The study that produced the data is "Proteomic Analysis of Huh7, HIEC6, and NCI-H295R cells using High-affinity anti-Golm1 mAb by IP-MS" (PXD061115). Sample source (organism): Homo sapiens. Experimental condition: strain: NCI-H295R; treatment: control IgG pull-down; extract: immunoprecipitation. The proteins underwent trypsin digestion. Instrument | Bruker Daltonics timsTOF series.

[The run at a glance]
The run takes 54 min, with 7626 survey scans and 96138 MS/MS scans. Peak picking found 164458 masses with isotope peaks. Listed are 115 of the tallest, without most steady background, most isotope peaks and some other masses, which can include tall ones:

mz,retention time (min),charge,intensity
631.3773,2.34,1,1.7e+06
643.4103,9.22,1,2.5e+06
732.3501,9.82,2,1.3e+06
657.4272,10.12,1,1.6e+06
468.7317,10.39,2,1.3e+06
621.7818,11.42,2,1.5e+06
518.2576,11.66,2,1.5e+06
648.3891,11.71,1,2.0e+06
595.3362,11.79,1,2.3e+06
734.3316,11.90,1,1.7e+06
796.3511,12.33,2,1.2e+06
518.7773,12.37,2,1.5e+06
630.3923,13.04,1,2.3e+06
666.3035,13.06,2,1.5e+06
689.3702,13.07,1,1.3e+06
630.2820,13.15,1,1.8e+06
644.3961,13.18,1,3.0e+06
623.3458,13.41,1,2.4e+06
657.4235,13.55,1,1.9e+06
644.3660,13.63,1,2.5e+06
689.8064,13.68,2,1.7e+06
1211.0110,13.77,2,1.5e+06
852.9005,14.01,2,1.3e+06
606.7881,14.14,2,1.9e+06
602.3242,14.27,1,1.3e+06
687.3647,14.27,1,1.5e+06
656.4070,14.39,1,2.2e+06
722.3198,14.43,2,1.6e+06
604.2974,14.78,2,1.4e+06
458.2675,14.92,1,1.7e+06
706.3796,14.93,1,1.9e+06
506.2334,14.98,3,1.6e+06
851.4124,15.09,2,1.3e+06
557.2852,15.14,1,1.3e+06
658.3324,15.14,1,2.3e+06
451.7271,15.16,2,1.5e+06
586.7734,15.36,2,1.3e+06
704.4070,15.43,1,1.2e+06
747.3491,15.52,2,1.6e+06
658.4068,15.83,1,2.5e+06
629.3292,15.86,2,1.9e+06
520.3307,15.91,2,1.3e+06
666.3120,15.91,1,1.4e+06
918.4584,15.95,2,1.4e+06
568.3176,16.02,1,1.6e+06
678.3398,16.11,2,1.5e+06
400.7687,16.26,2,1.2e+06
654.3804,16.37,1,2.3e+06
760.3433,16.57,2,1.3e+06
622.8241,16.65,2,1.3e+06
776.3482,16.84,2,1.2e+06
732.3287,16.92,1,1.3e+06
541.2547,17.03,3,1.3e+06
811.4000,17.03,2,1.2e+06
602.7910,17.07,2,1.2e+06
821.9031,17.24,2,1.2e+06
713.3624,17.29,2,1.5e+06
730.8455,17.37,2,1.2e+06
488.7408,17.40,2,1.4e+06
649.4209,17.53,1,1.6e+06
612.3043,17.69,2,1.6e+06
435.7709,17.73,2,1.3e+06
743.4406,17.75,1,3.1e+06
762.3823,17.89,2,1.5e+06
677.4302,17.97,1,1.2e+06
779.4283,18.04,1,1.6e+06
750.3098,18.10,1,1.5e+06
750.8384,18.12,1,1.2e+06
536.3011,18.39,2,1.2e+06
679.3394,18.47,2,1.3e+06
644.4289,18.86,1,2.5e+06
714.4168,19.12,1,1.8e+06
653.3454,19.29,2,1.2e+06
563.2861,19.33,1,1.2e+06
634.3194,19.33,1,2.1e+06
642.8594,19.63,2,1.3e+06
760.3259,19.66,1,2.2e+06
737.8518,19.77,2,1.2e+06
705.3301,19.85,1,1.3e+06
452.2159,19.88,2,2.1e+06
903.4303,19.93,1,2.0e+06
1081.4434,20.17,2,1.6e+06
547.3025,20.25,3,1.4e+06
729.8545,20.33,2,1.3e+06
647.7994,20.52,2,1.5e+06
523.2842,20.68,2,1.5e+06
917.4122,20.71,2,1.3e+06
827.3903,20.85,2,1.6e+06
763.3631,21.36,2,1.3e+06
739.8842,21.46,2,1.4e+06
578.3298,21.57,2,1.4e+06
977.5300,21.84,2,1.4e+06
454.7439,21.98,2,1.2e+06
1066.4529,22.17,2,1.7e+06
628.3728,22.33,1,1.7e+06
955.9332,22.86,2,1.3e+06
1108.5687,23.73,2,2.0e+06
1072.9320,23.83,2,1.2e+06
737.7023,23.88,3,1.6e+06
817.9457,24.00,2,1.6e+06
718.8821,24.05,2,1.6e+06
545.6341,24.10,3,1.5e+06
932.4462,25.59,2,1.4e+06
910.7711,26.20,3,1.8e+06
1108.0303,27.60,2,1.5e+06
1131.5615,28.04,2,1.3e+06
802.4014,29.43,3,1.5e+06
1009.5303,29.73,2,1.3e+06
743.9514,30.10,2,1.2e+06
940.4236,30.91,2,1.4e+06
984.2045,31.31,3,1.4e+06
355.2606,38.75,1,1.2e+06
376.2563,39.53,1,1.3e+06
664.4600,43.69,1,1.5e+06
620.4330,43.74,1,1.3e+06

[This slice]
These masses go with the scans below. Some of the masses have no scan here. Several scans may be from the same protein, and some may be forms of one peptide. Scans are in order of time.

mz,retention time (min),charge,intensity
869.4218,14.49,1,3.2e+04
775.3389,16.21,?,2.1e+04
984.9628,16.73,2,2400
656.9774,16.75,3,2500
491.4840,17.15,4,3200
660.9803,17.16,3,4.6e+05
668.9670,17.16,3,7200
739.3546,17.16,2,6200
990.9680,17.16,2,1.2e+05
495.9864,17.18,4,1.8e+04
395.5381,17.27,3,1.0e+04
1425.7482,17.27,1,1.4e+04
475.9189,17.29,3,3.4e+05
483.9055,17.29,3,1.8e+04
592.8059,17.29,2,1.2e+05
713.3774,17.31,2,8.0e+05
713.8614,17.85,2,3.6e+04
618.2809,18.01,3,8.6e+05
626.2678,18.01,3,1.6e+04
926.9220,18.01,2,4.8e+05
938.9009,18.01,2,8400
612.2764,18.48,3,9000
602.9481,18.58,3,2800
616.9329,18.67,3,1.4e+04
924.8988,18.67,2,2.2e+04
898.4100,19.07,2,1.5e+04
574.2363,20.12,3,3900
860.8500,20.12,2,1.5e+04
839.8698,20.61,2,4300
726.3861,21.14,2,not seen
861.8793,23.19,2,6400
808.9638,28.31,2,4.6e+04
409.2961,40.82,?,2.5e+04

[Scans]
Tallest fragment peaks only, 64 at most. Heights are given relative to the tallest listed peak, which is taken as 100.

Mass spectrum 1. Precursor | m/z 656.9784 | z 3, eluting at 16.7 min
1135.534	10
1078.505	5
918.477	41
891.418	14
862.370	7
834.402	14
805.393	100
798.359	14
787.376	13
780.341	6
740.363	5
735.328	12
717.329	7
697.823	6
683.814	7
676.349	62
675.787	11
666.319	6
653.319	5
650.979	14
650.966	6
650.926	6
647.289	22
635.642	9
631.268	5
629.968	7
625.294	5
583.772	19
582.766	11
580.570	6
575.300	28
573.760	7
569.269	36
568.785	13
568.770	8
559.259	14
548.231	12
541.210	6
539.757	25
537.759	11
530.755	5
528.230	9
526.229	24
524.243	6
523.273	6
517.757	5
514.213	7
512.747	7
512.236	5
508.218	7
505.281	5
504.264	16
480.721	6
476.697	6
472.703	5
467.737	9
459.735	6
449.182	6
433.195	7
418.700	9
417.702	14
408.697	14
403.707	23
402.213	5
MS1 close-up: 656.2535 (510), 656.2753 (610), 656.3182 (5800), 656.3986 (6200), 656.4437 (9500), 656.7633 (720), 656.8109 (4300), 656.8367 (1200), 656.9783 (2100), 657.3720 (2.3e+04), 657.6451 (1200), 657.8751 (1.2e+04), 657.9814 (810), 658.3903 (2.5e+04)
Suggested sequence: KKM[Oxidation]EDSVGC[Carbamidomethyl]LETAEEVK
Probability correct: 0.99
Competing matches: -
Annotated peaks: [(805.39, "y7"), (676.35, "y6"), (918.48, "y8"), (575.30, "y5"), (539.76, "y9²⁺"), (526.23, "b9²⁺"), (647.29, "b11²⁺"), (504.26, "y4"), (408.70, "b7-H2O²⁺"), (834.40, "b7"), (650.98, "prec-H2O³⁺"), (891.42, "b8"), (417.70, "b7²⁺"), (559.26, "y10-H2O²⁺"), (787.38, "y7-H2O"), (735.33, "b6"), (582.77, "b10²⁺"), (1135.53, "y10"), (635.64, "prec-CH4SO³⁺"), (717.33, "b6-H2O"), (573.76, "b10-H2O²⁺"), (862.37, "b15²⁺"), (697.82, "b12²⁺"), (459.74, "y8²⁺"), (530.76, "y9-H2O²⁺"), (631.27, "b5-NH3"), (1078.51, "y9")]

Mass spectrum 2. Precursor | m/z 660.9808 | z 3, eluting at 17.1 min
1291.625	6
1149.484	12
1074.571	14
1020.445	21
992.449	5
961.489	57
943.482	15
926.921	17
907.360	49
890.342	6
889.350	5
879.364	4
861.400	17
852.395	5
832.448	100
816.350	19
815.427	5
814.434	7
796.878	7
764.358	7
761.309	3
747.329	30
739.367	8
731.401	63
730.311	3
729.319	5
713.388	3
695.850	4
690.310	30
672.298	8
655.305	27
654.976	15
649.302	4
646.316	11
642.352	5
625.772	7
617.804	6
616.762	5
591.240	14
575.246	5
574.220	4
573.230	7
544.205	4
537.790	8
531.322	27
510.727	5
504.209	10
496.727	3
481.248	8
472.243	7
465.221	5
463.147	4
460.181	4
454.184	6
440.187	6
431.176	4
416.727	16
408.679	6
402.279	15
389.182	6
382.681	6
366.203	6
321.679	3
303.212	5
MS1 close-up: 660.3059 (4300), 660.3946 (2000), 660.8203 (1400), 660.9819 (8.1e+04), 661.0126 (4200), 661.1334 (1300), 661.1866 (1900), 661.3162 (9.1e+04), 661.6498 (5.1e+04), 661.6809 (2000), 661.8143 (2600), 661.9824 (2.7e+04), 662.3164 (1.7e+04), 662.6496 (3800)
Suggested sequence: KMEDSVGC[Carbamidomethyl]LETAEEVKR
Probability correct: 0.99
Competing matches: -
Annotated peaks: [(832.45, "y7"), (731.40, "y6"), (961.49, "y8"), (907.36, "b8"), (747.33, "b7"), (690.31, "b6"), (655.31, "prec-NH3³⁺"), (531.32, "y4"), (1020.45, "b9"), (926.92, "y16²⁺"), (861.40, "y15²⁺"), (416.73, "y7²⁺"), (943.48, "y8-H2O"), (654.98, "prec-H2O³⁺"), (402.28, "y3"), (591.24, "b5"), (1074.57, "y9"), (1149.48, "b10"), (646.32, "y11²⁺"), (504.21, "b4"), (537.79, "y9²⁺"), (739.37, "y13²⁺"), (481.25, "y8²⁺"), (672.30, "b6-H2O"), (796.88, "y14²⁺"), (625.77, "b11²⁺"), (573.23, "b5-H2O"), (472.24, "y8-H2O²⁺"), (814.43, "y7-H2O"), (389.18, "b3"), (454.18, "b8²⁺"), (1291.63, "y11"), (366.20, "y6²⁺"), (617.80, "y10²⁺"), (889.35, "b8-H2O"), (575.25, "b10²⁺"), (510.73, "b9²⁺"), (642.35, "y5-H2O"), (852.40, "y15-H2O²⁺"), (815.43, "y7-NH3"), (616.76, "b11-H2O²⁺"), (303.21, "y2"), (729.32, "b7-H2O"), (992.45, "a9"), (879.36, "a8"), (463.15, "int MEDS"), (460.18, "int GC[Carbamidomethyl]LE"), (695.85, "y12²⁺"), (574.22, "b5-NH3"), (431.18, "int EDSV"), (321.68, "y5-H2O²⁺"), (713.39, "y6-H2O")]

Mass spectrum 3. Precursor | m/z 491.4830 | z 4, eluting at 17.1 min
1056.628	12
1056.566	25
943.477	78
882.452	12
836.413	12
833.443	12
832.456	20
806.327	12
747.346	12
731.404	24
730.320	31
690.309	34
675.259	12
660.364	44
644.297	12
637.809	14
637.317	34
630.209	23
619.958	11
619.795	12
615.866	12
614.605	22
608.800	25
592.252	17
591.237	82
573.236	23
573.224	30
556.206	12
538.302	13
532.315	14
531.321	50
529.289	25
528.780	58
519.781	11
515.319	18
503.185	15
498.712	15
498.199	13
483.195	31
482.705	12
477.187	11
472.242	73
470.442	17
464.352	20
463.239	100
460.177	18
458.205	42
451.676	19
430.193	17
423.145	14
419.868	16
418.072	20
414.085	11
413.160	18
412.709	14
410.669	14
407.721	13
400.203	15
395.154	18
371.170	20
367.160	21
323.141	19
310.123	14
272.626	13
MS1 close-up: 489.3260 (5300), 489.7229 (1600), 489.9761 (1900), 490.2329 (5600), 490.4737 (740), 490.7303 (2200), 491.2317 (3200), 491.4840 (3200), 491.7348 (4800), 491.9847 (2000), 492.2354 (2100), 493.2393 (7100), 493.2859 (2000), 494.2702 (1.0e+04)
Against scan 2, the neutral mass is about 18.02 Da lighter. Shared peaks include scan 2's b5, b6, y4 and y6. Moved by the same mass, divided by the ion's charge: scan 2's y7²⁺ to 407.72, y8 to 943.48, y8²⁺ to 472.24, y9 to 1056.57, y9²⁺ to 528.78.
Suggested sequence: KMEDSVGC[Carbamidomethyl]LET[Dehydrated]AEEVKR
Probability correct: 0.65
Competing matches: KMEDSVGC[Carbamidomethyl]LE[Dehydrated]TAEEVKR [0.25]
The doubt is over which residue is modified.
Annotated peaks for the leading candidate: [(463.24, "y8-H2O²⁺"), (591.24, "b5"), (943.48, "y8"), (472.24, "y8²⁺"), (528.78, "y9²⁺"), (531.32, "y4"), (660.36, "y5"), (690.31, "b6"), (637.32, "y11²⁺"), (1056.57, "y9"), (608.80, "y10²⁺"), (731.40, "y6"), (573.24, "b5-H2O"), (371.17, "b3-H2O"), (407.72, "y7²⁺"), (519.78, "y9-H2O²⁺")]

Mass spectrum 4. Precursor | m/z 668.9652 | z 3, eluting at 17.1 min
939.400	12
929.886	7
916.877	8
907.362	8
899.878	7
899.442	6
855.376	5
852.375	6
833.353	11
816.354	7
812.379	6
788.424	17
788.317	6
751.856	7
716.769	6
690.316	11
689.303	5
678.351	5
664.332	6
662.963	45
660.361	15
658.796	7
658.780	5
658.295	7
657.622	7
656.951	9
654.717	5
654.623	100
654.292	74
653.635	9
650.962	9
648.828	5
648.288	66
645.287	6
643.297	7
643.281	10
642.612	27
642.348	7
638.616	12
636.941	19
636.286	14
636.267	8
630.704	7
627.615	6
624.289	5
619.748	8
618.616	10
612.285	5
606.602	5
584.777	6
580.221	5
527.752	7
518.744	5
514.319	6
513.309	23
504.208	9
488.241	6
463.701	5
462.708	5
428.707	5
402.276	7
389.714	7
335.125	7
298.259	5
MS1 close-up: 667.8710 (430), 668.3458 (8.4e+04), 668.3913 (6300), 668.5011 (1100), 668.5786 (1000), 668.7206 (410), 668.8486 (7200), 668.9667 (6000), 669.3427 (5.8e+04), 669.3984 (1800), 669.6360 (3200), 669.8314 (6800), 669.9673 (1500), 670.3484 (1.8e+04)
Suggested sequence: KMEDSVGC[Carbamidomethyl]LETAEEVKR, carrying an aluminium ion in place of three protons (+23.958 Da) at an undetermined site
Probability correct: 0.35
Competing matches: -
Annotated peaks: [(662.96, "prec-H2O³⁺"), (513.31, "y4-H2O"), (660.36, "y5"), (690.32, "b6"), (504.21, "b4"), (907.36, "b8"), (642.35, "y5-H2O"), (658.80, "y11²⁺ iso1"), (929.89, "y16-H2O²⁺"), (402.28, "y3"), (658.30, "y11²⁺")]

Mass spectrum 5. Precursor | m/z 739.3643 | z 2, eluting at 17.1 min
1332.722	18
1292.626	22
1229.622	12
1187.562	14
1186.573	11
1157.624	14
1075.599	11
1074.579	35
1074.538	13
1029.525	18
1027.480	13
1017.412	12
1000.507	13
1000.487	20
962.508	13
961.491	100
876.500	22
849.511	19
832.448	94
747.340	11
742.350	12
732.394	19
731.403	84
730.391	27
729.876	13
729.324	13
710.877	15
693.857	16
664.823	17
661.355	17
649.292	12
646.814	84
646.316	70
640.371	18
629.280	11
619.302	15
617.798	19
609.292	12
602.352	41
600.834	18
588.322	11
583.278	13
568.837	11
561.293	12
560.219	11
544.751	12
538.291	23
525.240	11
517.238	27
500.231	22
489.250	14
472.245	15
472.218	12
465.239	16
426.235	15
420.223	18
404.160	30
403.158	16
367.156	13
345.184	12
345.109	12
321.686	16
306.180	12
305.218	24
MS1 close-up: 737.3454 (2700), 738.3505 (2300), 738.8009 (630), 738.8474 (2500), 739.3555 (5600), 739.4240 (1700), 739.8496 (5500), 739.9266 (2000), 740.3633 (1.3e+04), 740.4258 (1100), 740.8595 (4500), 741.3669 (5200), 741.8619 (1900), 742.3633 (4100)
Compared with scan 2, the neutral mass is about 503.21 Da lighter. The two peak together, so the shorter may have broken off the longer in the ion source. Recurring here: that scan's y6, y7, y8, y9, y10²⁺ and y11²⁺. Moved by the same mass: scan 2's b8 to 404.16 (b4 here), b9 to 517.24 (b5 here).
Suggested sequence: SVGC[Carbamidomethyl]LETAEEVKR
Probability correct: 0.99
Competing matches: -
Annotated peaks: [(961.49, "y8"), (832.45, "y7"), (731.40, "y6"), (646.81, "y11²⁺ iso1"), (646.32, "y11²⁺"), (1074.58, "y9"), (404.16, "b4"), (517.24, "b5"), (617.80, "y10²⁺"), (472.25, "y8-H2O²⁺"), (489.25, "a5"), (729.32, "b7-H2O"), (609.29, "y10-NH3²⁺"), (747.34, "b7")]

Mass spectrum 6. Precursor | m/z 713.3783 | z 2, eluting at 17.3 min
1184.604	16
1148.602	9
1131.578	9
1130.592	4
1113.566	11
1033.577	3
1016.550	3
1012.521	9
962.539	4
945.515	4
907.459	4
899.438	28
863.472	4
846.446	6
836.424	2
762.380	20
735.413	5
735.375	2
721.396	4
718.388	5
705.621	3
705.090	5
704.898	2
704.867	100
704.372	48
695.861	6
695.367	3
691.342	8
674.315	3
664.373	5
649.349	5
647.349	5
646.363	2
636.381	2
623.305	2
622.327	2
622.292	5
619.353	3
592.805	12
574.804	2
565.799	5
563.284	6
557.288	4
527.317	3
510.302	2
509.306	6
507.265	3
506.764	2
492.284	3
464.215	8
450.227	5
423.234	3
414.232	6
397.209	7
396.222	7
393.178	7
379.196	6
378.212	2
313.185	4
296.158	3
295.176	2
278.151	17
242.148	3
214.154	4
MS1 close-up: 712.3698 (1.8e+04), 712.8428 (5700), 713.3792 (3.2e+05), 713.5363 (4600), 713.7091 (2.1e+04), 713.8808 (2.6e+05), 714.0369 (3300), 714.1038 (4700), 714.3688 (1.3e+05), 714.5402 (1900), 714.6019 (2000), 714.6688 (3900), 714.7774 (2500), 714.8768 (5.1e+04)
Suggested sequence: QIATLHAQVADMK
Probability correct: 0.99
Competing matches: -
Annotated peaks: [(704.87, "prec-NH3²⁺"), (704.37, "prec-H2O²⁺"), (899.44, "y8"), (762.38, "y7"), (278.15, "y2"), (1184.60, "y11"), (592.81, "y11²⁺"), (1113.57, "y10"), (1131.58, "b11-NH3"), (1012.52, "y9"), (1148.60, "b11"), (464.22, "y4"), (691.34, "y6"), (393.18, "y3"), (397.21, "b4-NH3"), (396.22, "b4-H2O"), (563.28, "y5"), (414.23, "b4"), (509.31, "b5-H2O"), (846.45, "b8-NH3"), (647.35, "b6-NH3"), (565.80, "b11-H2O²⁺"), (664.37, "b6"), (450.23, "y8²⁺"), (649.35, "y12²⁺"), (735.41, "b7"), (718.39, "b7-NH3"), (557.29, "y10²⁺"), (945.52, "b9-NH3"), (313.19, "b3"), (1130.59, "b11-H2O"), (962.54, "b9"), (214.15, "a2"), (863.47, "b8"), (296.16, "b3-NH3"), (1033.58, "b10"), (507.27, "y9²⁺ iso1"), (1016.55, "b10-NH3"), (527.32, "b5"), (423.23, "b8-H2O²⁺"), (242.15, "b2"), (674.32, "y6-NH3"), (506.76, "y9²⁺"), (574.80, "b11²⁺"), (636.38, "a6"), (646.36, "b6-H2O"), (295.18, "b3-H2O")]

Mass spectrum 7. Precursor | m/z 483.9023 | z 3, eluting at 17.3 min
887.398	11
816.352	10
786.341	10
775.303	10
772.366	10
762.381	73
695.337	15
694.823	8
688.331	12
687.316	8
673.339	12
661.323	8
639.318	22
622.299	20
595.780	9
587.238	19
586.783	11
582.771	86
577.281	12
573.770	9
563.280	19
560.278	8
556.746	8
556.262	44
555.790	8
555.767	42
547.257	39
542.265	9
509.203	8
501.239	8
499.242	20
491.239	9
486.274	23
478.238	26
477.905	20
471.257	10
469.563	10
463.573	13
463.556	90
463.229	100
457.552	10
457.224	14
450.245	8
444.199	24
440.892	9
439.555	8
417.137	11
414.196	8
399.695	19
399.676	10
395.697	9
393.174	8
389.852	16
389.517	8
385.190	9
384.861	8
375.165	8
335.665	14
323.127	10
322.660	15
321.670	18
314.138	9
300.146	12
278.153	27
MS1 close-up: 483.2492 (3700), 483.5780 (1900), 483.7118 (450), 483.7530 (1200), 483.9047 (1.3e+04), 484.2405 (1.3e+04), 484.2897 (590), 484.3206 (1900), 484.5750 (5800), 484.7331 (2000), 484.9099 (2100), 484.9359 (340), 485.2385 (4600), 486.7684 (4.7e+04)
Suggested sequence: unassigned

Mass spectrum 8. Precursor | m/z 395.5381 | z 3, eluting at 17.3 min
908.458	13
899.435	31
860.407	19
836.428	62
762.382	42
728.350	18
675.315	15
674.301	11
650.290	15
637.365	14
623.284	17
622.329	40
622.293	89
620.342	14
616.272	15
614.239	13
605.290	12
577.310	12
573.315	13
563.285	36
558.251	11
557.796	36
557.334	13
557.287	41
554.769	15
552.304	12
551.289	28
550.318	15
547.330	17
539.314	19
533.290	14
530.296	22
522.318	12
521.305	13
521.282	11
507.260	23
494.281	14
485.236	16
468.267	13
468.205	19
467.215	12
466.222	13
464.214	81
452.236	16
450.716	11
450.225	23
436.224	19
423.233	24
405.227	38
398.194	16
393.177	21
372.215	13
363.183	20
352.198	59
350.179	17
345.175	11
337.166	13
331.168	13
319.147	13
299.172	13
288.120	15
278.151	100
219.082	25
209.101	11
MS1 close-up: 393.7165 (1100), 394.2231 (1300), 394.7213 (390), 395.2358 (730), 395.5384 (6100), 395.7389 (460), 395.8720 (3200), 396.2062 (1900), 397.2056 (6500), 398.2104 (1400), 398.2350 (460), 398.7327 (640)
Against scan 6, this peptide measures about 241.15 Da lighter. The two peak together, so the shorter may have broken off the longer in the ion source. Shared peaks include scan 6's y2, y3, y4, y5, y7, y8, y8²⁺ and y10²⁺. Shifted by that mass: that scan's b6 to 423.23 (b4 here), b8 to 622.33 (b6 here).
Suggested sequence: ATLHAQVADMK
Probability correct: 0.99
Competing matches: -
Annotated peaks: [(278.15, "y2"), (464.21, "y4"), (352.20, "b7-H2O²⁺"), (762.38, "y7"), (557.29, "y10²⁺"), (622.33, "b6"), (405.23, "b4-H2O"), (563.29, "y5"), (899.44, "y8"), (423.23, "b4"), (450.23, "y8²⁺"), (393.18, "y3"), (299.17, "int AQV"), (337.17, "y6-H2O²⁺")]

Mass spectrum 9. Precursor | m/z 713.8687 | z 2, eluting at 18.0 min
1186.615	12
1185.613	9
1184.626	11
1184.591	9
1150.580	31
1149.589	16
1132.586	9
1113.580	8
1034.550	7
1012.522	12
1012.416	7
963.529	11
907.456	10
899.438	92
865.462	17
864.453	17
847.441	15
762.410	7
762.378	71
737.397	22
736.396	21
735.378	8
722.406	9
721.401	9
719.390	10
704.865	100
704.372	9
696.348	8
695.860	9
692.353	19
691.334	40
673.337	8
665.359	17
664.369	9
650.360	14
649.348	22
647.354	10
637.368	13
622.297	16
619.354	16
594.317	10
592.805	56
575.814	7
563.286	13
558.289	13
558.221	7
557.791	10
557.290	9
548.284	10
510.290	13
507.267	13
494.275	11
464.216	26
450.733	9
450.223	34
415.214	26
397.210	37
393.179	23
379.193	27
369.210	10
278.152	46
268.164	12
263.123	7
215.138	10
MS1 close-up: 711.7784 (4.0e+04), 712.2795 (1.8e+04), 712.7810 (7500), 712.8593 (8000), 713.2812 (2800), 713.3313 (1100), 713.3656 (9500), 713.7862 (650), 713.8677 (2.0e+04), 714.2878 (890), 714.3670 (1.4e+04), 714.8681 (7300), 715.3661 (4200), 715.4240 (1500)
Against scan 6, this peptide measures about 0.98 Da heavier. Shared peaks include scan 6's y7, y8, y8²⁺, y9, y10, y10²⁺, y11²⁺ and y12²⁺. Moved by the same mass: scan 6's b4 to 415.21, b6 to 665.36, b7 to 736.40, b8 to 864.45, b9 to 963.53.
Suggested sequence: Q[Deamidated]IATLHAQVADMK
Probability correct: 0.99
Competing matches: -
Annotated peaks: [(704.87, "prec-H2O²⁺"), (899.44, "y8"), (762.38, "y7"), (592.81, "y11²⁺"), (278.15, "y2"), (691.33, "y6"), (397.21, "b4-H2O"), (450.22, "y8²⁺"), (415.21, "b4"), (464.22, "y4"), (393.18, "y3"), (649.35, "y12²⁺"), (736.40, "b7"), (665.36, "b6"), (864.45, "b8"), (865.46, "b8 iso1"), (1149.59, "b11"), (637.37, "a6"), (510.29, "b5-H2O"), (563.29, "y5"), (558.29, "y10²⁺ iso2"), (1012.52, "y9"), (963.53, "b9"), (647.35, "b6-H2O"), (548.28, "y10-H2O²⁺"), (557.79, "y10²⁺ iso1"), (215.14, "a2"), (557.29, "y10²⁺"), (673.34, "y6-H2O"), (1113.58, "y10"), (1034.55, "b10")]

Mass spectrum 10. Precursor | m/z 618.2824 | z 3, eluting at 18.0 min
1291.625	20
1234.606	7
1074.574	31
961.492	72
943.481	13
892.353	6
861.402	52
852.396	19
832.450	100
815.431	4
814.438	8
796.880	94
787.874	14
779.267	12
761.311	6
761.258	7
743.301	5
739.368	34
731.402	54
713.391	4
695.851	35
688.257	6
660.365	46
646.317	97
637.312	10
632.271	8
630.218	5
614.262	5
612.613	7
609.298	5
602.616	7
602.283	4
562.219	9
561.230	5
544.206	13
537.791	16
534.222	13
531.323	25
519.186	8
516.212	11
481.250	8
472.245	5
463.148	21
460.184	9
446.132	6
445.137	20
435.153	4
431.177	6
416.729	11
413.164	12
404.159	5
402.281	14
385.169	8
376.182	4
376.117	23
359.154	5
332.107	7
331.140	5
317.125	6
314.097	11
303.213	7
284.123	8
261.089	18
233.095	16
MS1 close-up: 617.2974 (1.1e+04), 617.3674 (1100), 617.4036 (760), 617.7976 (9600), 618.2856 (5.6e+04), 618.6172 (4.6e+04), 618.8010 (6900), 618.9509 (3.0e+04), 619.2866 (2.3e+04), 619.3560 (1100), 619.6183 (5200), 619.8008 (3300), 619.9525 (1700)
Against scan 2, the neutral mass is about 128.10 Da lighter. Shared peaks include scan 2's y9, y9²⁺, y11, y11²⁺, y12²⁺, y13²⁺, y14²⁺ and y15²⁺. Shifted by that mass: scan 2's b3 to 261.09 (b2 here), b4 to 376.12 (b3 here), b5 to 463.15 (b4 here), b6 to 562.22 (b5 here), b8 to 779.27 (b7 here).
Suggested sequence: MEDSVGC[Carbamidomethyl]LETAEEVKR
Probability correct: 0.99
Competing matches: -
Annotated peaks: [(832.45, "y7"), (646.32, "y11²⁺"), (796.88, "y14²⁺"), (961.49, "y8"), (731.40, "y6"), (861.40, "y15²⁺"), (660.37, "y5"), (695.85, "y12²⁺"), (739.37, "y13²⁺"), (1074.57, "y9"), (531.32, "y4"), (376.12, "b3"), (463.15, "b4"), (1291.63, "y11"), (445.14, "b4-H2O"), (852.40, "y15-H2O²⁺"), (261.09, "b2"), (537.79, "y9²⁺"), (233.10, "a2"), (787.87, "y14-H2O²⁺"), (402.28, "y3"), (544.21, "b5-H2O"), (943.48, "y8-H2O"), (534.22, "a5"), (779.27, "b7"), (416.73, "y7²⁺"), (314.10, "int EDS-H2O"), (637.31, "y11-H2O²⁺"), (460.18, "int GC[Carbamidomethyl]LE"), (562.22, "b5"), (481.25, "y8²⁺"), (814.44, "y7-H2O"), (303.21, "y2"), (332.11, "int EDS"), (612.61, "prec-NH3³⁺"), (761.26, "b7-H2O"), (1234.61, "y10"), (431.18, "int EDSV"), (317.13, "int VGC[Carbamidomethyl]"), (892.35, "b8"), (472.25, "y8-H2O²⁺"), (331.14, "int GC[Carbamidomethyl]L"), (404.16, "int SVGC[Carbamidomethyl]"), (609.30, "y10-NH3²⁺"), (359.15, "int DSVG"), (435.15, "a4"), (815.43, "y7-NH3"), (713.39, "y6-H2O")]

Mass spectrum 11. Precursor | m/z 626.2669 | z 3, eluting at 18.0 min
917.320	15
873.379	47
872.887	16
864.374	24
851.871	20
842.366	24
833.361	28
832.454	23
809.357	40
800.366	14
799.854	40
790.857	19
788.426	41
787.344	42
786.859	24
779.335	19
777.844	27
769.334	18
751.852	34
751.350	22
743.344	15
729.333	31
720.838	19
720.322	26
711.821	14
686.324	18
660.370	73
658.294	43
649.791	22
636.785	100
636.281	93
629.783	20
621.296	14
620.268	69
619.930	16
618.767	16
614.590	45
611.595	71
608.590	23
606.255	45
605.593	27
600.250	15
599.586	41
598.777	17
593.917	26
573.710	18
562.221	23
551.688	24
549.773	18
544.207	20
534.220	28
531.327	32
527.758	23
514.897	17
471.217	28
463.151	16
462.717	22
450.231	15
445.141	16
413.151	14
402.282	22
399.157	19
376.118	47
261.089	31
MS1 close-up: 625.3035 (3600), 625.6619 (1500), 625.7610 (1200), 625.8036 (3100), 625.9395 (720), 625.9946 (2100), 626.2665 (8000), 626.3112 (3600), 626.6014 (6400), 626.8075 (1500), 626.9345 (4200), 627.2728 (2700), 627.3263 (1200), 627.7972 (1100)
Compared with scan 10, this peptide measures about 23.95 Da heavier. The peaks in common include scan 10's b2, b3, b4, b5, y3, y4, y5 and y7. Moved by the same mass, divided by the ion's charge: that scan's y9²⁺ to 549.77, y11²⁺ to 658.29, y13²⁺ to 751.35, y15²⁺ to 873.38.
Suggested sequence: MEDSVGC[Carbamidomethyl]LETAEEVKR plus an aluminium ion in place of three protons (+23.958 Da), site not determined
Probability correct: 0.90
Competing matches: -
Annotated peaks: [(660.37, "y5"), (620.27, "prec-H2O³⁺"), (376.12, "b3"), (873.38, "y15²⁺"), (658.29, "y11²⁺"), (799.85, "y14-H2O²⁺"), (751.85, "y13²⁺ iso1"), (531.33, "y4"), (261.09, "b2"), (534.22, "a5"), (864.37, "y15-H2O²⁺"), (562.22, "b5"), (832.45, "y7"), (649.79, "y11-NH3²⁺"), (402.28, "y3"), (751.35, "y13²⁺"), (544.21, "b5-H2O"), (629.78, "y10²⁺"), (549.77, "y9²⁺"), (463.15, "b4"), (445.14, "b4-H2O")]

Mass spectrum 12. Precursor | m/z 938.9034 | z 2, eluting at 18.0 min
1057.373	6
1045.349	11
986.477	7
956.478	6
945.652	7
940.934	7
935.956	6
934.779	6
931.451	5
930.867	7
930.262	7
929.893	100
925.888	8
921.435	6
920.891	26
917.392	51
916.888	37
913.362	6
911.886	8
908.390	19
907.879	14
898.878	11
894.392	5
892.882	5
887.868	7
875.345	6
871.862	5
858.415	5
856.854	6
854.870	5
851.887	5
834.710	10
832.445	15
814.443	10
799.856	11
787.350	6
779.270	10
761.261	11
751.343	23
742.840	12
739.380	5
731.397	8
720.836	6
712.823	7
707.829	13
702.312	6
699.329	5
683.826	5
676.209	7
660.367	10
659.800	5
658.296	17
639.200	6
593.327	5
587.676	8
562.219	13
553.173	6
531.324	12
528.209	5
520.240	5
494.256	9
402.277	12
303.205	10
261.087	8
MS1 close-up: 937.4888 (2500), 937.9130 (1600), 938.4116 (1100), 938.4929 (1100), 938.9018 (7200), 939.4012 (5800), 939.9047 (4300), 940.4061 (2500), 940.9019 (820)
Same neutral mass as scan 11, in a different charge state and at about the same time. Shared peaks include that scan's b2, b5, y3, y4, y5, y7, y11²⁺ and y13²⁺.
Suggested sequence: MEDSVGC[Carbamidomethyl]LETAEEVKR, carrying an aluminium ion in place of three protons (+23.958 Da) at an undetermined site
Probability correct: 0.90
Competing matches: -
Annotated peaks: [(929.89, "prec-H2O²⁺"), (751.34, "y13²⁺"), (658.30, "y11²⁺"), (832.45, "y7"), (562.22, "b5"), (707.83, "y12²⁺"), (402.28, "y3"), (531.32, "y4"), (742.84, "y13-NH3²⁺"), (761.26, "b7-H2O"), (1045.35, "b9"), (799.86, "y14-H2O²⁺"), (779.27, "b7"), (660.37, "y5"), (814.44, "y7-H2O"), (261.09, "b2"), (731.40, "y6"), (699.33, "y12-NH3²⁺")]

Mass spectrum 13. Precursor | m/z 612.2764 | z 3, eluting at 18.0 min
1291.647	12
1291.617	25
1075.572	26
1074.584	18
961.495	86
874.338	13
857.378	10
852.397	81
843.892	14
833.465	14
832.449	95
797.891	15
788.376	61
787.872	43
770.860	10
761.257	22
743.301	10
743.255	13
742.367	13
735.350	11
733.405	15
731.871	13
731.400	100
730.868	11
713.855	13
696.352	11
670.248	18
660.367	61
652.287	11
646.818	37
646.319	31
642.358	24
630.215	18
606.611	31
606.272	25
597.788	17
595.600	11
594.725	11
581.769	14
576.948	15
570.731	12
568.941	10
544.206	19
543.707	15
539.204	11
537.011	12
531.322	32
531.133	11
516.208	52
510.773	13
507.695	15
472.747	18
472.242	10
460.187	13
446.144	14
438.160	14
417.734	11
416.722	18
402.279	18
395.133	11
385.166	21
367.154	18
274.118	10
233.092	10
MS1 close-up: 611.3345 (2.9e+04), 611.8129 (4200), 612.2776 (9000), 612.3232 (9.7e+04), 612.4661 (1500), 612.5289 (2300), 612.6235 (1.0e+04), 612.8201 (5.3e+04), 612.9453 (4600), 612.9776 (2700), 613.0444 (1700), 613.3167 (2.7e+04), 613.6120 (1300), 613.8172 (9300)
Compared with scan 10, the neutral mass is about 18.02 Da lighter. Shared peaks include that scan's y5, y6, y7, y7²⁺, y8, y9, y11 and y11²⁺. Shifted by that mass, divided by the ion's charge: that scan's b5 to 544.21, b7 to 761.26, b8 to 874.34, y14²⁺ to 787.87, y15²⁺ to 852.40.
Suggested sequence: MED[Dehydrated]SVGC[Carbamidomethyl]LETAEEVKR
Probability correct: 0.50
Competing matches: MEDS[Dehydrated]VGC[Carbamidomethyl]LETAEEVKR [0.35]
The doubt is over which residue is modified.
Annotated peaks for the leading candidate: [(731.40, "y6"), (832.45, "y7"), (961.50, "y8"), (852.40, "y15²⁺"), (660.37, "y5"), (788.38, "y14²⁺ iso1"), (516.21, "a5"), (787.87, "y14²⁺"), (646.82, "y11²⁺ iso1"), (531.32, "y4"), (646.32, "y11²⁺"), (606.61, "prec-NH3³⁺"), (1291.62, "y11"), (606.27, "prec-H2O³⁺"), (642.36, "y5-H2O"), (761.26, "b7"), (544.21, "b5"), (402.28, "y3"), (416.72, "y7²⁺"), (1074.58, "y9"), (843.89, "y15-NH3²⁺"), (460.19, "int GC[Carbamidomethyl]LE"), (743.26, "b7-H2O"), (874.34, "b8"), (472.24, "y8-H2O²⁺"), (233.09, "a2")]

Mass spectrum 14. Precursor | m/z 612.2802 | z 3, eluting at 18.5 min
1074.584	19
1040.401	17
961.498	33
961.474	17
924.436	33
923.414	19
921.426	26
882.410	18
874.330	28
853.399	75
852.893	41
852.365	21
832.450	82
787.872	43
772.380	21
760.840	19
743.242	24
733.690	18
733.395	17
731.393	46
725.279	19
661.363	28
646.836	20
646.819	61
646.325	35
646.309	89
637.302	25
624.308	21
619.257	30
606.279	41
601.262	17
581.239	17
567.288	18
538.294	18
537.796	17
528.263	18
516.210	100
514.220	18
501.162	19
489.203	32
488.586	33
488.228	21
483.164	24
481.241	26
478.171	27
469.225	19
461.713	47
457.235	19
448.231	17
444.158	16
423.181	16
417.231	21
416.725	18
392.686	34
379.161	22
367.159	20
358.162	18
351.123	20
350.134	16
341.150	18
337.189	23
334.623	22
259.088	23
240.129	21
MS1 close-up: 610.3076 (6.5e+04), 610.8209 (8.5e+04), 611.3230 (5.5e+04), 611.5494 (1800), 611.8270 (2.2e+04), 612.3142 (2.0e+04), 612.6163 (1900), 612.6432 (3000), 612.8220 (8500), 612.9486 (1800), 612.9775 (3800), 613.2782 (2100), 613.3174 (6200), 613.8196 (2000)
Suggested sequence: MED[Dehydrated]SVGC[Carbamidomethyl]LETAEEVKR
Probability correct: 0.20
Competing matches: MEDS[Dehydrated]VGC[Carbamidomethyl]LETAEEVKR [0.15]
The doubt is over which residue is modified.
Annotated peaks for the leading candidate: [(832.45, "y7"), (731.39, "y6"), (787.87, "y14²⁺"), (606.28, "prec-H2O³⁺"), (646.33, "y11²⁺"), (961.50, "y8"), (874.33, "b8"), (637.30, "y11-H2O²⁺"), (743.24, "b7-H2O"), (1074.58, "y9"), (416.73, "y7²⁺"), (538.29, "y9²⁺ iso1"), (358.16, "int EEV"), (537.80, "y9²⁺")]

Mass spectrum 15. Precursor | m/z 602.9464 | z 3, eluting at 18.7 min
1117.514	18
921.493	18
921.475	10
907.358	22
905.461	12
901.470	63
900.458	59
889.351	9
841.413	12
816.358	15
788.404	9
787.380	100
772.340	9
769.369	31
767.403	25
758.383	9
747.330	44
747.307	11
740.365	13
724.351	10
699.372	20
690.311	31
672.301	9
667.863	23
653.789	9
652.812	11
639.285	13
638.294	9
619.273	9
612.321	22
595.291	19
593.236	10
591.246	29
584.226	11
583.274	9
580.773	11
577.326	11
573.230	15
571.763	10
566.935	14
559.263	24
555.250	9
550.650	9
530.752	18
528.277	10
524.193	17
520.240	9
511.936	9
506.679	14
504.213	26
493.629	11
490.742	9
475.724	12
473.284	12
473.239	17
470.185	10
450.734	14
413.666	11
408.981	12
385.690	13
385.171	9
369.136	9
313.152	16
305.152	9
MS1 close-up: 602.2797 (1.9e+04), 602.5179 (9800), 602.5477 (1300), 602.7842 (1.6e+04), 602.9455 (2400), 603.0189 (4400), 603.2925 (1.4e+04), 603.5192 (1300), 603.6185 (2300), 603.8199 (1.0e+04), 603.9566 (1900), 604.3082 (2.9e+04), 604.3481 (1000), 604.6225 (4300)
Suggested sequence: KMEDSVGC[Carbamidomethyl]LET[Dehydrated]AEEVK
Probability correct: 0.15
Competing matches: KMEDSVGC[Carbamidomethyl]LE[Dehydrated]TAEEVK [0.05]; KMEDSVGC[Carbamidomethyl]LETAE[Dehydrated]EVK [0.05]; KMEDSVGC[Carbamidomethyl]LETAEE[Dehydrated]VK [0.05]
The doubt is over which residue is modified.
Annotated peaks for the leading candidate: [(787.38, "y7"), (900.46, "y8"), (747.33, "b7"), (690.31, "b6"), (769.37, "y7-H2O"), (591.25, "b5"), (504.21, "b4"), (559.26, "y10²⁺"), (907.36, "b8"), (1117.51, "y10"), (530.75, "y9²⁺"), (573.23, "b5-H2O"), (450.73, "y8²⁺"), (889.35, "b8-H2O"), (672.30, "b6-H2O")]

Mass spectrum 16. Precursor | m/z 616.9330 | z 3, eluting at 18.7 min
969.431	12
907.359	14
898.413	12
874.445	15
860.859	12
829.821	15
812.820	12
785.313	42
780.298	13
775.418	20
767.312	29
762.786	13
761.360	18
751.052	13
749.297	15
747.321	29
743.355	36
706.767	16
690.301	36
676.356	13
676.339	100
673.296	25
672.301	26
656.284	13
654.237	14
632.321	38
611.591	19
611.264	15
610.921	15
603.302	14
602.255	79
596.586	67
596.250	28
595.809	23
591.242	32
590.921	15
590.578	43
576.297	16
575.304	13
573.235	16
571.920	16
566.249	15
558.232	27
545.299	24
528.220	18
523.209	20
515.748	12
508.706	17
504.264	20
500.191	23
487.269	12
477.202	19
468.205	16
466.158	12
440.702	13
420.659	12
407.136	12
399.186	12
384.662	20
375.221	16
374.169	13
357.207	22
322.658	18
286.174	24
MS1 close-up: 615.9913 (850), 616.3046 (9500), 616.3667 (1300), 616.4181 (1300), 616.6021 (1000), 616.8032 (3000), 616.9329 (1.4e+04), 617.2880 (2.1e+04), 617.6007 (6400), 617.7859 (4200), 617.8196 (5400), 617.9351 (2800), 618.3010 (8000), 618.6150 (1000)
Relative to scan 2, the neutral mass is about 132.14 Da lighter. The peaks in common include that scan's b5, b6, b7 and b8. Shifted by that mass, divided by the ion's charge: scan 2's y13²⁺ to 673.30 (y12²⁺ here), y16²⁺ to 860.86 (y15²⁺ here).
Suggested sequence: KMEDSVGC[Carbamidomethyl]LETAEEVK with an aluminium ion in place of three protons (+23.958 Da) (unlocalised)
Probability correct: 0.90
Competing matches: -
Annotated peaks: [(690.30, "b6"), (591.24, "b5"), (747.32, "b7"), (672.30, "b6-H2O"), (673.30, "y12²⁺"), (357.21, "y3-H2O"), (504.26, "y4"), (573.24, "b5-H2O"), (375.22, "y3"), (610.92, "prec-H2O³⁺"), (611.26, "prec-NH3³⁺"), (907.36, "b8"), (676.36, "y6"), (575.30, "y5"), (374.17, "b7²⁺"), (860.86, "y15²⁺")]

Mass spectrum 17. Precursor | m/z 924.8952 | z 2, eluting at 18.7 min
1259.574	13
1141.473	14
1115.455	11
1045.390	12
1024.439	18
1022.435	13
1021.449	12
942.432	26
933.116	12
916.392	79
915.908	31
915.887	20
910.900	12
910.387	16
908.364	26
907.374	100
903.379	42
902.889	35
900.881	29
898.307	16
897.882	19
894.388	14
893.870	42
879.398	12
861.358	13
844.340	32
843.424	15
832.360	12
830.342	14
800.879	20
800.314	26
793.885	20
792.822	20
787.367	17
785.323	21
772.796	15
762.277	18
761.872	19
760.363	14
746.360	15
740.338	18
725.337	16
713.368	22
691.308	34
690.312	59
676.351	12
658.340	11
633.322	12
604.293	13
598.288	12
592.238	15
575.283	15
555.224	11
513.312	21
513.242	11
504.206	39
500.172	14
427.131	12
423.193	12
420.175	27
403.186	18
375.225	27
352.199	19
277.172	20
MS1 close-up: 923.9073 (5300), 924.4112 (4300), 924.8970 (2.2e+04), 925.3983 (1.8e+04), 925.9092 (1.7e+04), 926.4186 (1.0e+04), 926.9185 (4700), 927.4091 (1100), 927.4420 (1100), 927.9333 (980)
Suggested sequence: KMEDSVGC[Carbamidomethyl]LETAEEVK plus an aluminium ion in place of three protons (+23.958 Da), site not determined
Probability correct: 0.40
Competing matches: -
Annotated peaks: [(907.37, "b8"), (916.39, "prec-NH3²⁺"), (690.31, "b6"), (504.21, "b4"), (375.23, "y3"), (942.43, "y8"), (915.89, "prec-H2O²⁺"), (1141.47, "y10-H2O"), (676.35, "y6"), (658.34, "y6-H2O")]

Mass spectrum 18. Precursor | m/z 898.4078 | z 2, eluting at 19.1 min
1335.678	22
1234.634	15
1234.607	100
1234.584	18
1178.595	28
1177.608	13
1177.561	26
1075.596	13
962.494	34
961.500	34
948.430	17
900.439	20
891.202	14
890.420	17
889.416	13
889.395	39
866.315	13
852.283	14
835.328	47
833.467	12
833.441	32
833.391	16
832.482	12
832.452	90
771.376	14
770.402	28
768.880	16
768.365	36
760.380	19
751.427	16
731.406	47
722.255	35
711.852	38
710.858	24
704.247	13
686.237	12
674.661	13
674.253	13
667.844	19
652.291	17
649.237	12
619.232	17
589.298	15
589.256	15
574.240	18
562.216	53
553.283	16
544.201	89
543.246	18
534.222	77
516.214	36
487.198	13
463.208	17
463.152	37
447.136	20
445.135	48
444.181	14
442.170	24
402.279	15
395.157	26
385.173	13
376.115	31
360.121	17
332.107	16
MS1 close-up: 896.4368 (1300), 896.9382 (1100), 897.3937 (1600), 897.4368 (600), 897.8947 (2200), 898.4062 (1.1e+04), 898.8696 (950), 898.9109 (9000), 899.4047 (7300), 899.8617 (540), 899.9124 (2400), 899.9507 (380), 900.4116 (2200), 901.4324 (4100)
Against scan 10, the neutral mass is about 57.02 Da lighter. Recurring here: scan 10's b3, b4, b5, y3, y6, y7 and y8. Moved by the same mass, divided by the ion's charge: that scan's b7 to 722.26, b8 to 835.33, y10 to 1177.61, y11 to 1234.61, y13²⁺ to 710.86.
Suggested sequence: MEDSVGCLETAEEVKR
Probability correct: 0.99
Competing matches: -
Annotated peaks: [(1234.61, "y11"), (832.45, "y7"), (544.20, "b5-H2O"), (534.22, "a5"), (562.22, "b5"), (445.14, "b4-H2O"), (835.33, "b8"), (731.41, "y6"), (463.15, "b4"), (768.37, "y14²⁺"), (722.26, "b7"), (961.50, "y8"), (376.12, "b3"), (710.86, "y13²⁺"), (619.23, "b6"), (332.11, "int EDS"), (402.28, "y3"), (589.30, "y10²⁺"), (704.25, "b7-H2O"), (889.42, "prec-H2O²⁺"), (1177.61, "y10")]

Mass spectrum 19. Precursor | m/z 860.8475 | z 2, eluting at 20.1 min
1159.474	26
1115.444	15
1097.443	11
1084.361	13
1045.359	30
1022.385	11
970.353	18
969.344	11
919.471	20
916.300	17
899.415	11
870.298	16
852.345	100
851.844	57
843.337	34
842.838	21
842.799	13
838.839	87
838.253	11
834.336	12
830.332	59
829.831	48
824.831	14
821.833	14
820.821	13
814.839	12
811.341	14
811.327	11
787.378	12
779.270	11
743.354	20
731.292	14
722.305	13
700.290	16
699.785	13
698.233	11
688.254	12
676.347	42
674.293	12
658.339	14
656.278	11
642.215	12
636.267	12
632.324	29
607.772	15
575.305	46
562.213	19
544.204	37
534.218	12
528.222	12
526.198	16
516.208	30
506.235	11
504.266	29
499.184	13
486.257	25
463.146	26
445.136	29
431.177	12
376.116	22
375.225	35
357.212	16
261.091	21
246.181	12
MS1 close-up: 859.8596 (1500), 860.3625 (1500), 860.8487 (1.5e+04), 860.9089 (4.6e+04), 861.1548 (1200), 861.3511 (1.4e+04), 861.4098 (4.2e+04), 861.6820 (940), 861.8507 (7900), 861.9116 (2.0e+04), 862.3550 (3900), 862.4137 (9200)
Compared with scan 16, this peptide measures about 128.10 Da lighter. The peaks in common include scan 16's y3, y4, y5 and y6. Moved by the same mass: that scan's b5 to 463.15 (b4 here), b6 to 562.21 (b5 here), b8 to 779.27 (b7 here).
Suggested sequence: MEDSVGC[Carbamidomethyl]LETAEEVK with an aluminium ion in place of three protons (+23.958 Da) (unlocalised)
Probability correct: 0.90
Competing matches: -
Annotated peaks: [(852.35, "prec-NH3²⁺"), (851.84, "prec-H2O²⁺"), (575.31, "y5"), (676.35, "y6"), (544.20, "b5-H2O"), (375.23, "y3"), (1045.36, "b9"), (445.14, "b4-H2O"), (504.27, "y4"), (1159.47, "y10"), (463.15, "b4"), (486.26, "y4-H2O"), (376.12, "b3"), (261.09, "b2"), (562.21, "b5"), (357.21, "y3-H2O"), (658.34, "y6-H2O"), (811.34, "y7-H2O"), (722.31, "y13-NH3²⁺"), (246.18, "y2"), (431.18, "int EDSV"), (534.22, "a5"), (779.27, "b7")]

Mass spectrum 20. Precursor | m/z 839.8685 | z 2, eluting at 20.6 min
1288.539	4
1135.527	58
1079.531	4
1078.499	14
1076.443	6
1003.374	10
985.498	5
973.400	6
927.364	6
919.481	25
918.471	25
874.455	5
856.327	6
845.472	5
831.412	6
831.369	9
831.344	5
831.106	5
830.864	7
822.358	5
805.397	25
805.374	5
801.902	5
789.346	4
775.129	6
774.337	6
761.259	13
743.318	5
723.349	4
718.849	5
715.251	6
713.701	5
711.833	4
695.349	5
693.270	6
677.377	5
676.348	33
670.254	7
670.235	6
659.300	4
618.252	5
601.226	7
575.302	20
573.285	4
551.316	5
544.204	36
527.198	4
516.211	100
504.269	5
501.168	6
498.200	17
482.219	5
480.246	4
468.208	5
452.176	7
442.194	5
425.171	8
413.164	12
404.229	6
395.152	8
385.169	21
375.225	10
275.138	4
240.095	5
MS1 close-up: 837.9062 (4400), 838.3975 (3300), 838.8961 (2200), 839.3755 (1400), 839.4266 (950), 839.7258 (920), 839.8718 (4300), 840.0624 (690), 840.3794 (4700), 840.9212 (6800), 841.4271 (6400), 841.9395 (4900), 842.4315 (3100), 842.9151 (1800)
Suggested sequence: MED[Dehydrated]SVGC[Carbamidomethyl]LETAEEVK
Probability correct: 0.40
Competing matches: MEDS[Dehydrated]VGC[Carbamidomethyl]LETAEEVK [0.30]; ME[Dehydrated]DSVGC[Carbamidomethyl]LETAEEVK [0.20]
The doubt is over which residue is modified.
Annotated peaks for the leading candidate: [(516.21, "a5"), (1135.53, "y10"), (544.20, "b5"), (676.35, "y6"), (919.48, "y8 iso1"), (918.47, "y8"), (805.40, "y7"), (575.30, "y5"), (1078.50, "y9"), (761.26, "b7"), (413.16, "int ED[Dehydrated]SV"), (375.23, "y3"), (1003.37, "b9"), (831.37, "prec-H2O²⁺ iso1"), (830.86, "prec-H2O²⁺"), (601.23, "b6"), (774.34, "y14²⁺"), (856.33, "b8-H2O"), (504.27, "y4"), (831.34, "prec-NH3²⁺")]

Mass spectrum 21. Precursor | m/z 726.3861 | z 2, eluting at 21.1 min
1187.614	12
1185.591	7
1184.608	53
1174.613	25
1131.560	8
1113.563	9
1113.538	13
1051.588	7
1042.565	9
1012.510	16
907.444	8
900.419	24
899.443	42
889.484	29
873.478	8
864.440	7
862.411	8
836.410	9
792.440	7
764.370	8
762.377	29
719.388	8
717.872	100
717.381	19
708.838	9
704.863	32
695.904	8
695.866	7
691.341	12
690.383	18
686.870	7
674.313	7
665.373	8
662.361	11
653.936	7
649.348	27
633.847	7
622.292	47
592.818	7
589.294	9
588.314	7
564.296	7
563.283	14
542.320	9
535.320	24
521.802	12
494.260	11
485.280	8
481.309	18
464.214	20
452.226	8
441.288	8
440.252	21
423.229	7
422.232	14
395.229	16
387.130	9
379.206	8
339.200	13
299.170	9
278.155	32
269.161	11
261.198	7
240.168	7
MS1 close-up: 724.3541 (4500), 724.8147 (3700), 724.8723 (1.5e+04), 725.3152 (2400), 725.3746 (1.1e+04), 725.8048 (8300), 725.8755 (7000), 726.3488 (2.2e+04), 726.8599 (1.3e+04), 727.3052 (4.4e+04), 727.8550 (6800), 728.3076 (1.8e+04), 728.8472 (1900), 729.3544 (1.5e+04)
Relative to scan 6, this peptide measures about 26.02 Da heavier. Recurring here: scan 6's y5, y6, y7, y8, y9, y10, y11 and y12²⁺. Shifted by that mass: that scan's b3 to 339.20, b4 to 440.25, b6 to 690.38, b8 to 889.48, b11 to 1174.61.
Suggested sequence: [Delta:H(2)C(2)]-QIATLHAQVADMK
Probability correct: 0.90
Competing matches: -
Annotated peaks: [(717.87, "prec-NH3²⁺"), (1184.61, "y11"), (899.44, "y8"), (278.16, "y2"), (762.38, "y7"), (889.48, "b8"), (649.35, "y12²⁺"), (1174.61, "b11"), (535.32, "b5-H2O"), (440.25, "b4"), (464.21, "y4"), (717.38, "prec-H2O²⁺"), (690.38, "b6"), (1012.51, "y9"), (422.23, "b4-H2O"), (563.28, "y5"), (339.20, "b3"), (691.34, "y6"), (1042.57, "b10-NH3"), (1113.56, "y10"), (299.17, "int AQV"), (674.31, "y6-NH3"), (240.17, "a2"), (423.23, "b4-NH3")]

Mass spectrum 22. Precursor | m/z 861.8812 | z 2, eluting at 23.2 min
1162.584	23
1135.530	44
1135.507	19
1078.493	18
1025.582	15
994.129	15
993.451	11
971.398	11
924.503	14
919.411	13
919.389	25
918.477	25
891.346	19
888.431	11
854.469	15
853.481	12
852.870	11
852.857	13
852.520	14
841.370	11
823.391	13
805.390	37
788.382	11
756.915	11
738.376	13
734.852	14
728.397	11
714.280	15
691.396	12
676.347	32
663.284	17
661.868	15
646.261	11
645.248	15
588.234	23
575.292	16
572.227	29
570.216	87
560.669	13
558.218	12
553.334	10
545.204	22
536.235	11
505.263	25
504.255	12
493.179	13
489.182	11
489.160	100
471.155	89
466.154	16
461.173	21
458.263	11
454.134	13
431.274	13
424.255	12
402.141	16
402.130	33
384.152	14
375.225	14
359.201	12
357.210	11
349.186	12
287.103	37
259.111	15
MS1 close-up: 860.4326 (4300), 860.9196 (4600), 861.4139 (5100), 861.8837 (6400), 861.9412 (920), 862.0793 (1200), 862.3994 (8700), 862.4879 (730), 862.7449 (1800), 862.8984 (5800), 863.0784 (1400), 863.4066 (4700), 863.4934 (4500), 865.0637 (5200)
Compared with scan 19, this peptide measures about 2.07 Da heavier. Shared peaks include that scan's y3, y4, y5 and y6.
Suggested sequence: [Delta:H(2)C(2)]-MEDSVGC[Carbamidomethyl]LETAEEVK
Probability correct: 0.90
Competing matches: -
Annotated peaks: [(489.16, "b4"), (471.16, "b4-H2O"), (570.22, "b5-H2O"), (1135.53, "y10"), (287.10, "b2"), (805.39, "y7"), (402.13, "b3"), (676.35, "y6"), (918.48, "y8"), (588.23, "b5"), (1078.49, "y9"), (575.29, "y5"), (259.11, "a2"), (645.25, "b6"), (375.23, "y3"), (504.26, "y4"), (852.87, "prec-H2O²⁺"), (357.21, "y3-H2O"), (788.38, "y7-NH3")]

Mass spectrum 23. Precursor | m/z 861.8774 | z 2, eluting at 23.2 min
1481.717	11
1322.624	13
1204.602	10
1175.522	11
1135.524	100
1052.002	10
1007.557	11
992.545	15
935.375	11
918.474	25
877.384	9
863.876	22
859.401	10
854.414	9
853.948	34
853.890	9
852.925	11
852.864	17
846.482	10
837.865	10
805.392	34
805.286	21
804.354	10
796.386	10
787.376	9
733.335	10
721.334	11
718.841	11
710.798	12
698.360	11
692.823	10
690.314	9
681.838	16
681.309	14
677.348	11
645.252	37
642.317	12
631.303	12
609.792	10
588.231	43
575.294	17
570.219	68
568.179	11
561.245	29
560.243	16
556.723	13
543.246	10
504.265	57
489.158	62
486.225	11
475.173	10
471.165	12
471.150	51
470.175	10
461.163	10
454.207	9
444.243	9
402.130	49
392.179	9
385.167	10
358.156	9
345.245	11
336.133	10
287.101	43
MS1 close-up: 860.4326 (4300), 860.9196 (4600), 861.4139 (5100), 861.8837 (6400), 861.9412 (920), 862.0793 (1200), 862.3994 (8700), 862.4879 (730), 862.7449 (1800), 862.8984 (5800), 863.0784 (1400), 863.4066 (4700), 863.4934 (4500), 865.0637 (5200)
The same precursor as scan 22 and at about the same time. The peaks in common include scan 22's b4, b5, b6, y4, y5, y7, y8 and y10.
Suggested sequence: [Delta:H(2)C(2)]-MEDSVGC[Carbamidomethyl]LETAEEVK
Probability correct: 0.90
Competing matches: -
Annotated peaks: [(1135.52, "y10"), (570.22, "b5-H2O"), (489.16, "b4"), (504.27, "y4"), (471.15, "b4-H2O"), (402.13, "b3"), (287.10, "b2"), (588.23, "b5"), (645.25, "b6"), (805.39, "y7"), (918.47, "y8"), (805.29, "b7"), (575.29, "y5"), (852.86, "prec-H2O²⁺"), (718.84, "y13²⁺"), (358.16, "int EEV"), (787.38, "y7-H2O")]

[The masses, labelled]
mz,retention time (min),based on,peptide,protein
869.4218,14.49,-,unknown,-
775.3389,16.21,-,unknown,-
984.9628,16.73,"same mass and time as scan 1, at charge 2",KKM[Oxidation]EDSVGC[Carbamidomethyl]LETAEEVK,MYH9
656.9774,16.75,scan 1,KKM[Oxidation]EDSVGC[Carbamidomethyl]LETAEEVK,MYH9
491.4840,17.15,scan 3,KMEDSVGC[Carbamidomethyl]LET[Dehydrated]AEEVKR (site uncertain),MYH9
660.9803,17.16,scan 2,KMEDSVGC[Carbamidomethyl]LETAEEVKR,MYH9
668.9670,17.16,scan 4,KMEDSVGC[Carbamidomethyl]LETAEEVKR + an aluminium ion in place of three protons (+23.958 Da) (site open) (only a guess),"MYH9, if the peptide is right"
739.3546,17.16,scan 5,SVGC[Carbamidomethyl]LETAEEVKR,MYH9
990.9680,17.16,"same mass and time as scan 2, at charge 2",KMEDSVGC[Carbamidomethyl]LETAEEVKR,MYH9
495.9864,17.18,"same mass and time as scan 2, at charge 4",KMEDSVGC[Carbamidomethyl]LETAEEVKR,MYH9
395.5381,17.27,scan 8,ATLHAQVADMK,MYH9
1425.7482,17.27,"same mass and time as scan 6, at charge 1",QIATLHAQVADMK,MYH9
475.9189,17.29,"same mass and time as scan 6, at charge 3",QIATLHAQVADMK,MYH9
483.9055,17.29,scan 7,unknown,-
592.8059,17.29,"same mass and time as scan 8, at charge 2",ATLHAQVADMK,MYH9
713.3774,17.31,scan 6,QIATLHAQVADMK,MYH9
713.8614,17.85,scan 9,Q[Deamidated]IATLHAQVADMK,MYH9
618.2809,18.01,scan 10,MEDSVGC[Carbamidomethyl]LETAEEVKR,MYH9
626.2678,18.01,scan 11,MEDSVGC[Carbamidomethyl]LETAEEVKR + an aluminium ion in place of three protons (+23.958 Da) (site open),MYH9
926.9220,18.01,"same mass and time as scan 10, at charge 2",MEDSVGC[Carbamidomethyl]LETAEEVKR,MYH9
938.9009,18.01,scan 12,MEDSVGC[Carbamidomethyl]LETAEEVKR + an aluminium ion in place of three protons (+23.958 Da) (site open),MYH9
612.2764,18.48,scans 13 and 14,MED[Dehydrated]SVGC[Carbamidomethyl]LETAEEVKR (site uncertain),MYH9
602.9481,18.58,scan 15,KMEDSVGC[Carbamidomethyl]LET[Dehydrated]AEEVK (only a guess),"MYH9, if the peptide is right"
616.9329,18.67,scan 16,"KMEDSVGC[Carbamidomethyl]LETAEEVK and an aluminium ion in place of three protons (+23.958 Da), position not fixed by the fragments",MYH9
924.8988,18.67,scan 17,KMEDSVGC[Carbamidomethyl]LETAEEVK + an aluminium ion in place of three protons (+23.958 Da) (site open) (only a guess),"MYH9, if the peptide is right"
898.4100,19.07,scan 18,MEDSVGCLETAEEVKR,MYH9
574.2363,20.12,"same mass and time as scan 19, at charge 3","MEDSVGC[Carbamidomethyl]LETAEEVK, carrying an aluminium ion in place of three protons (+23.958 Da) at an undetermined site",MYH9
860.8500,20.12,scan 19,MEDSVGC[Carbamidomethyl]LETAEEVK with an aluminium ion in place of three protons (+23.958 Da); the site is not settled,MYH9
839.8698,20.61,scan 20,MED[Dehydrated]SVGC[Carbamidomethyl]LETAEEVK (site uncertain),MYH9
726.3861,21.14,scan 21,[Delta:H(2)C(2)]-QIATLHAQVADMK,MYH9
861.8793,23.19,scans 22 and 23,[Delta:H(2)C(2)]-MEDSVGC[Carbamidomethyl]LETAEEVK,MYH9
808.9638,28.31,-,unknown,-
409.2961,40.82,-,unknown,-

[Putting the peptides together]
- Scans 1, 2, 3, 5, 6, 8, 9, 10, 11, 12, 13, 16, 18, 19, 20, 21, 22 and 23: 8 peptides of Myosin-9 (MYH9, P35579). These scans cover residues 1358-1388 of its 1960 residues. Scans 4, 14, 15 and 17 may belong here too.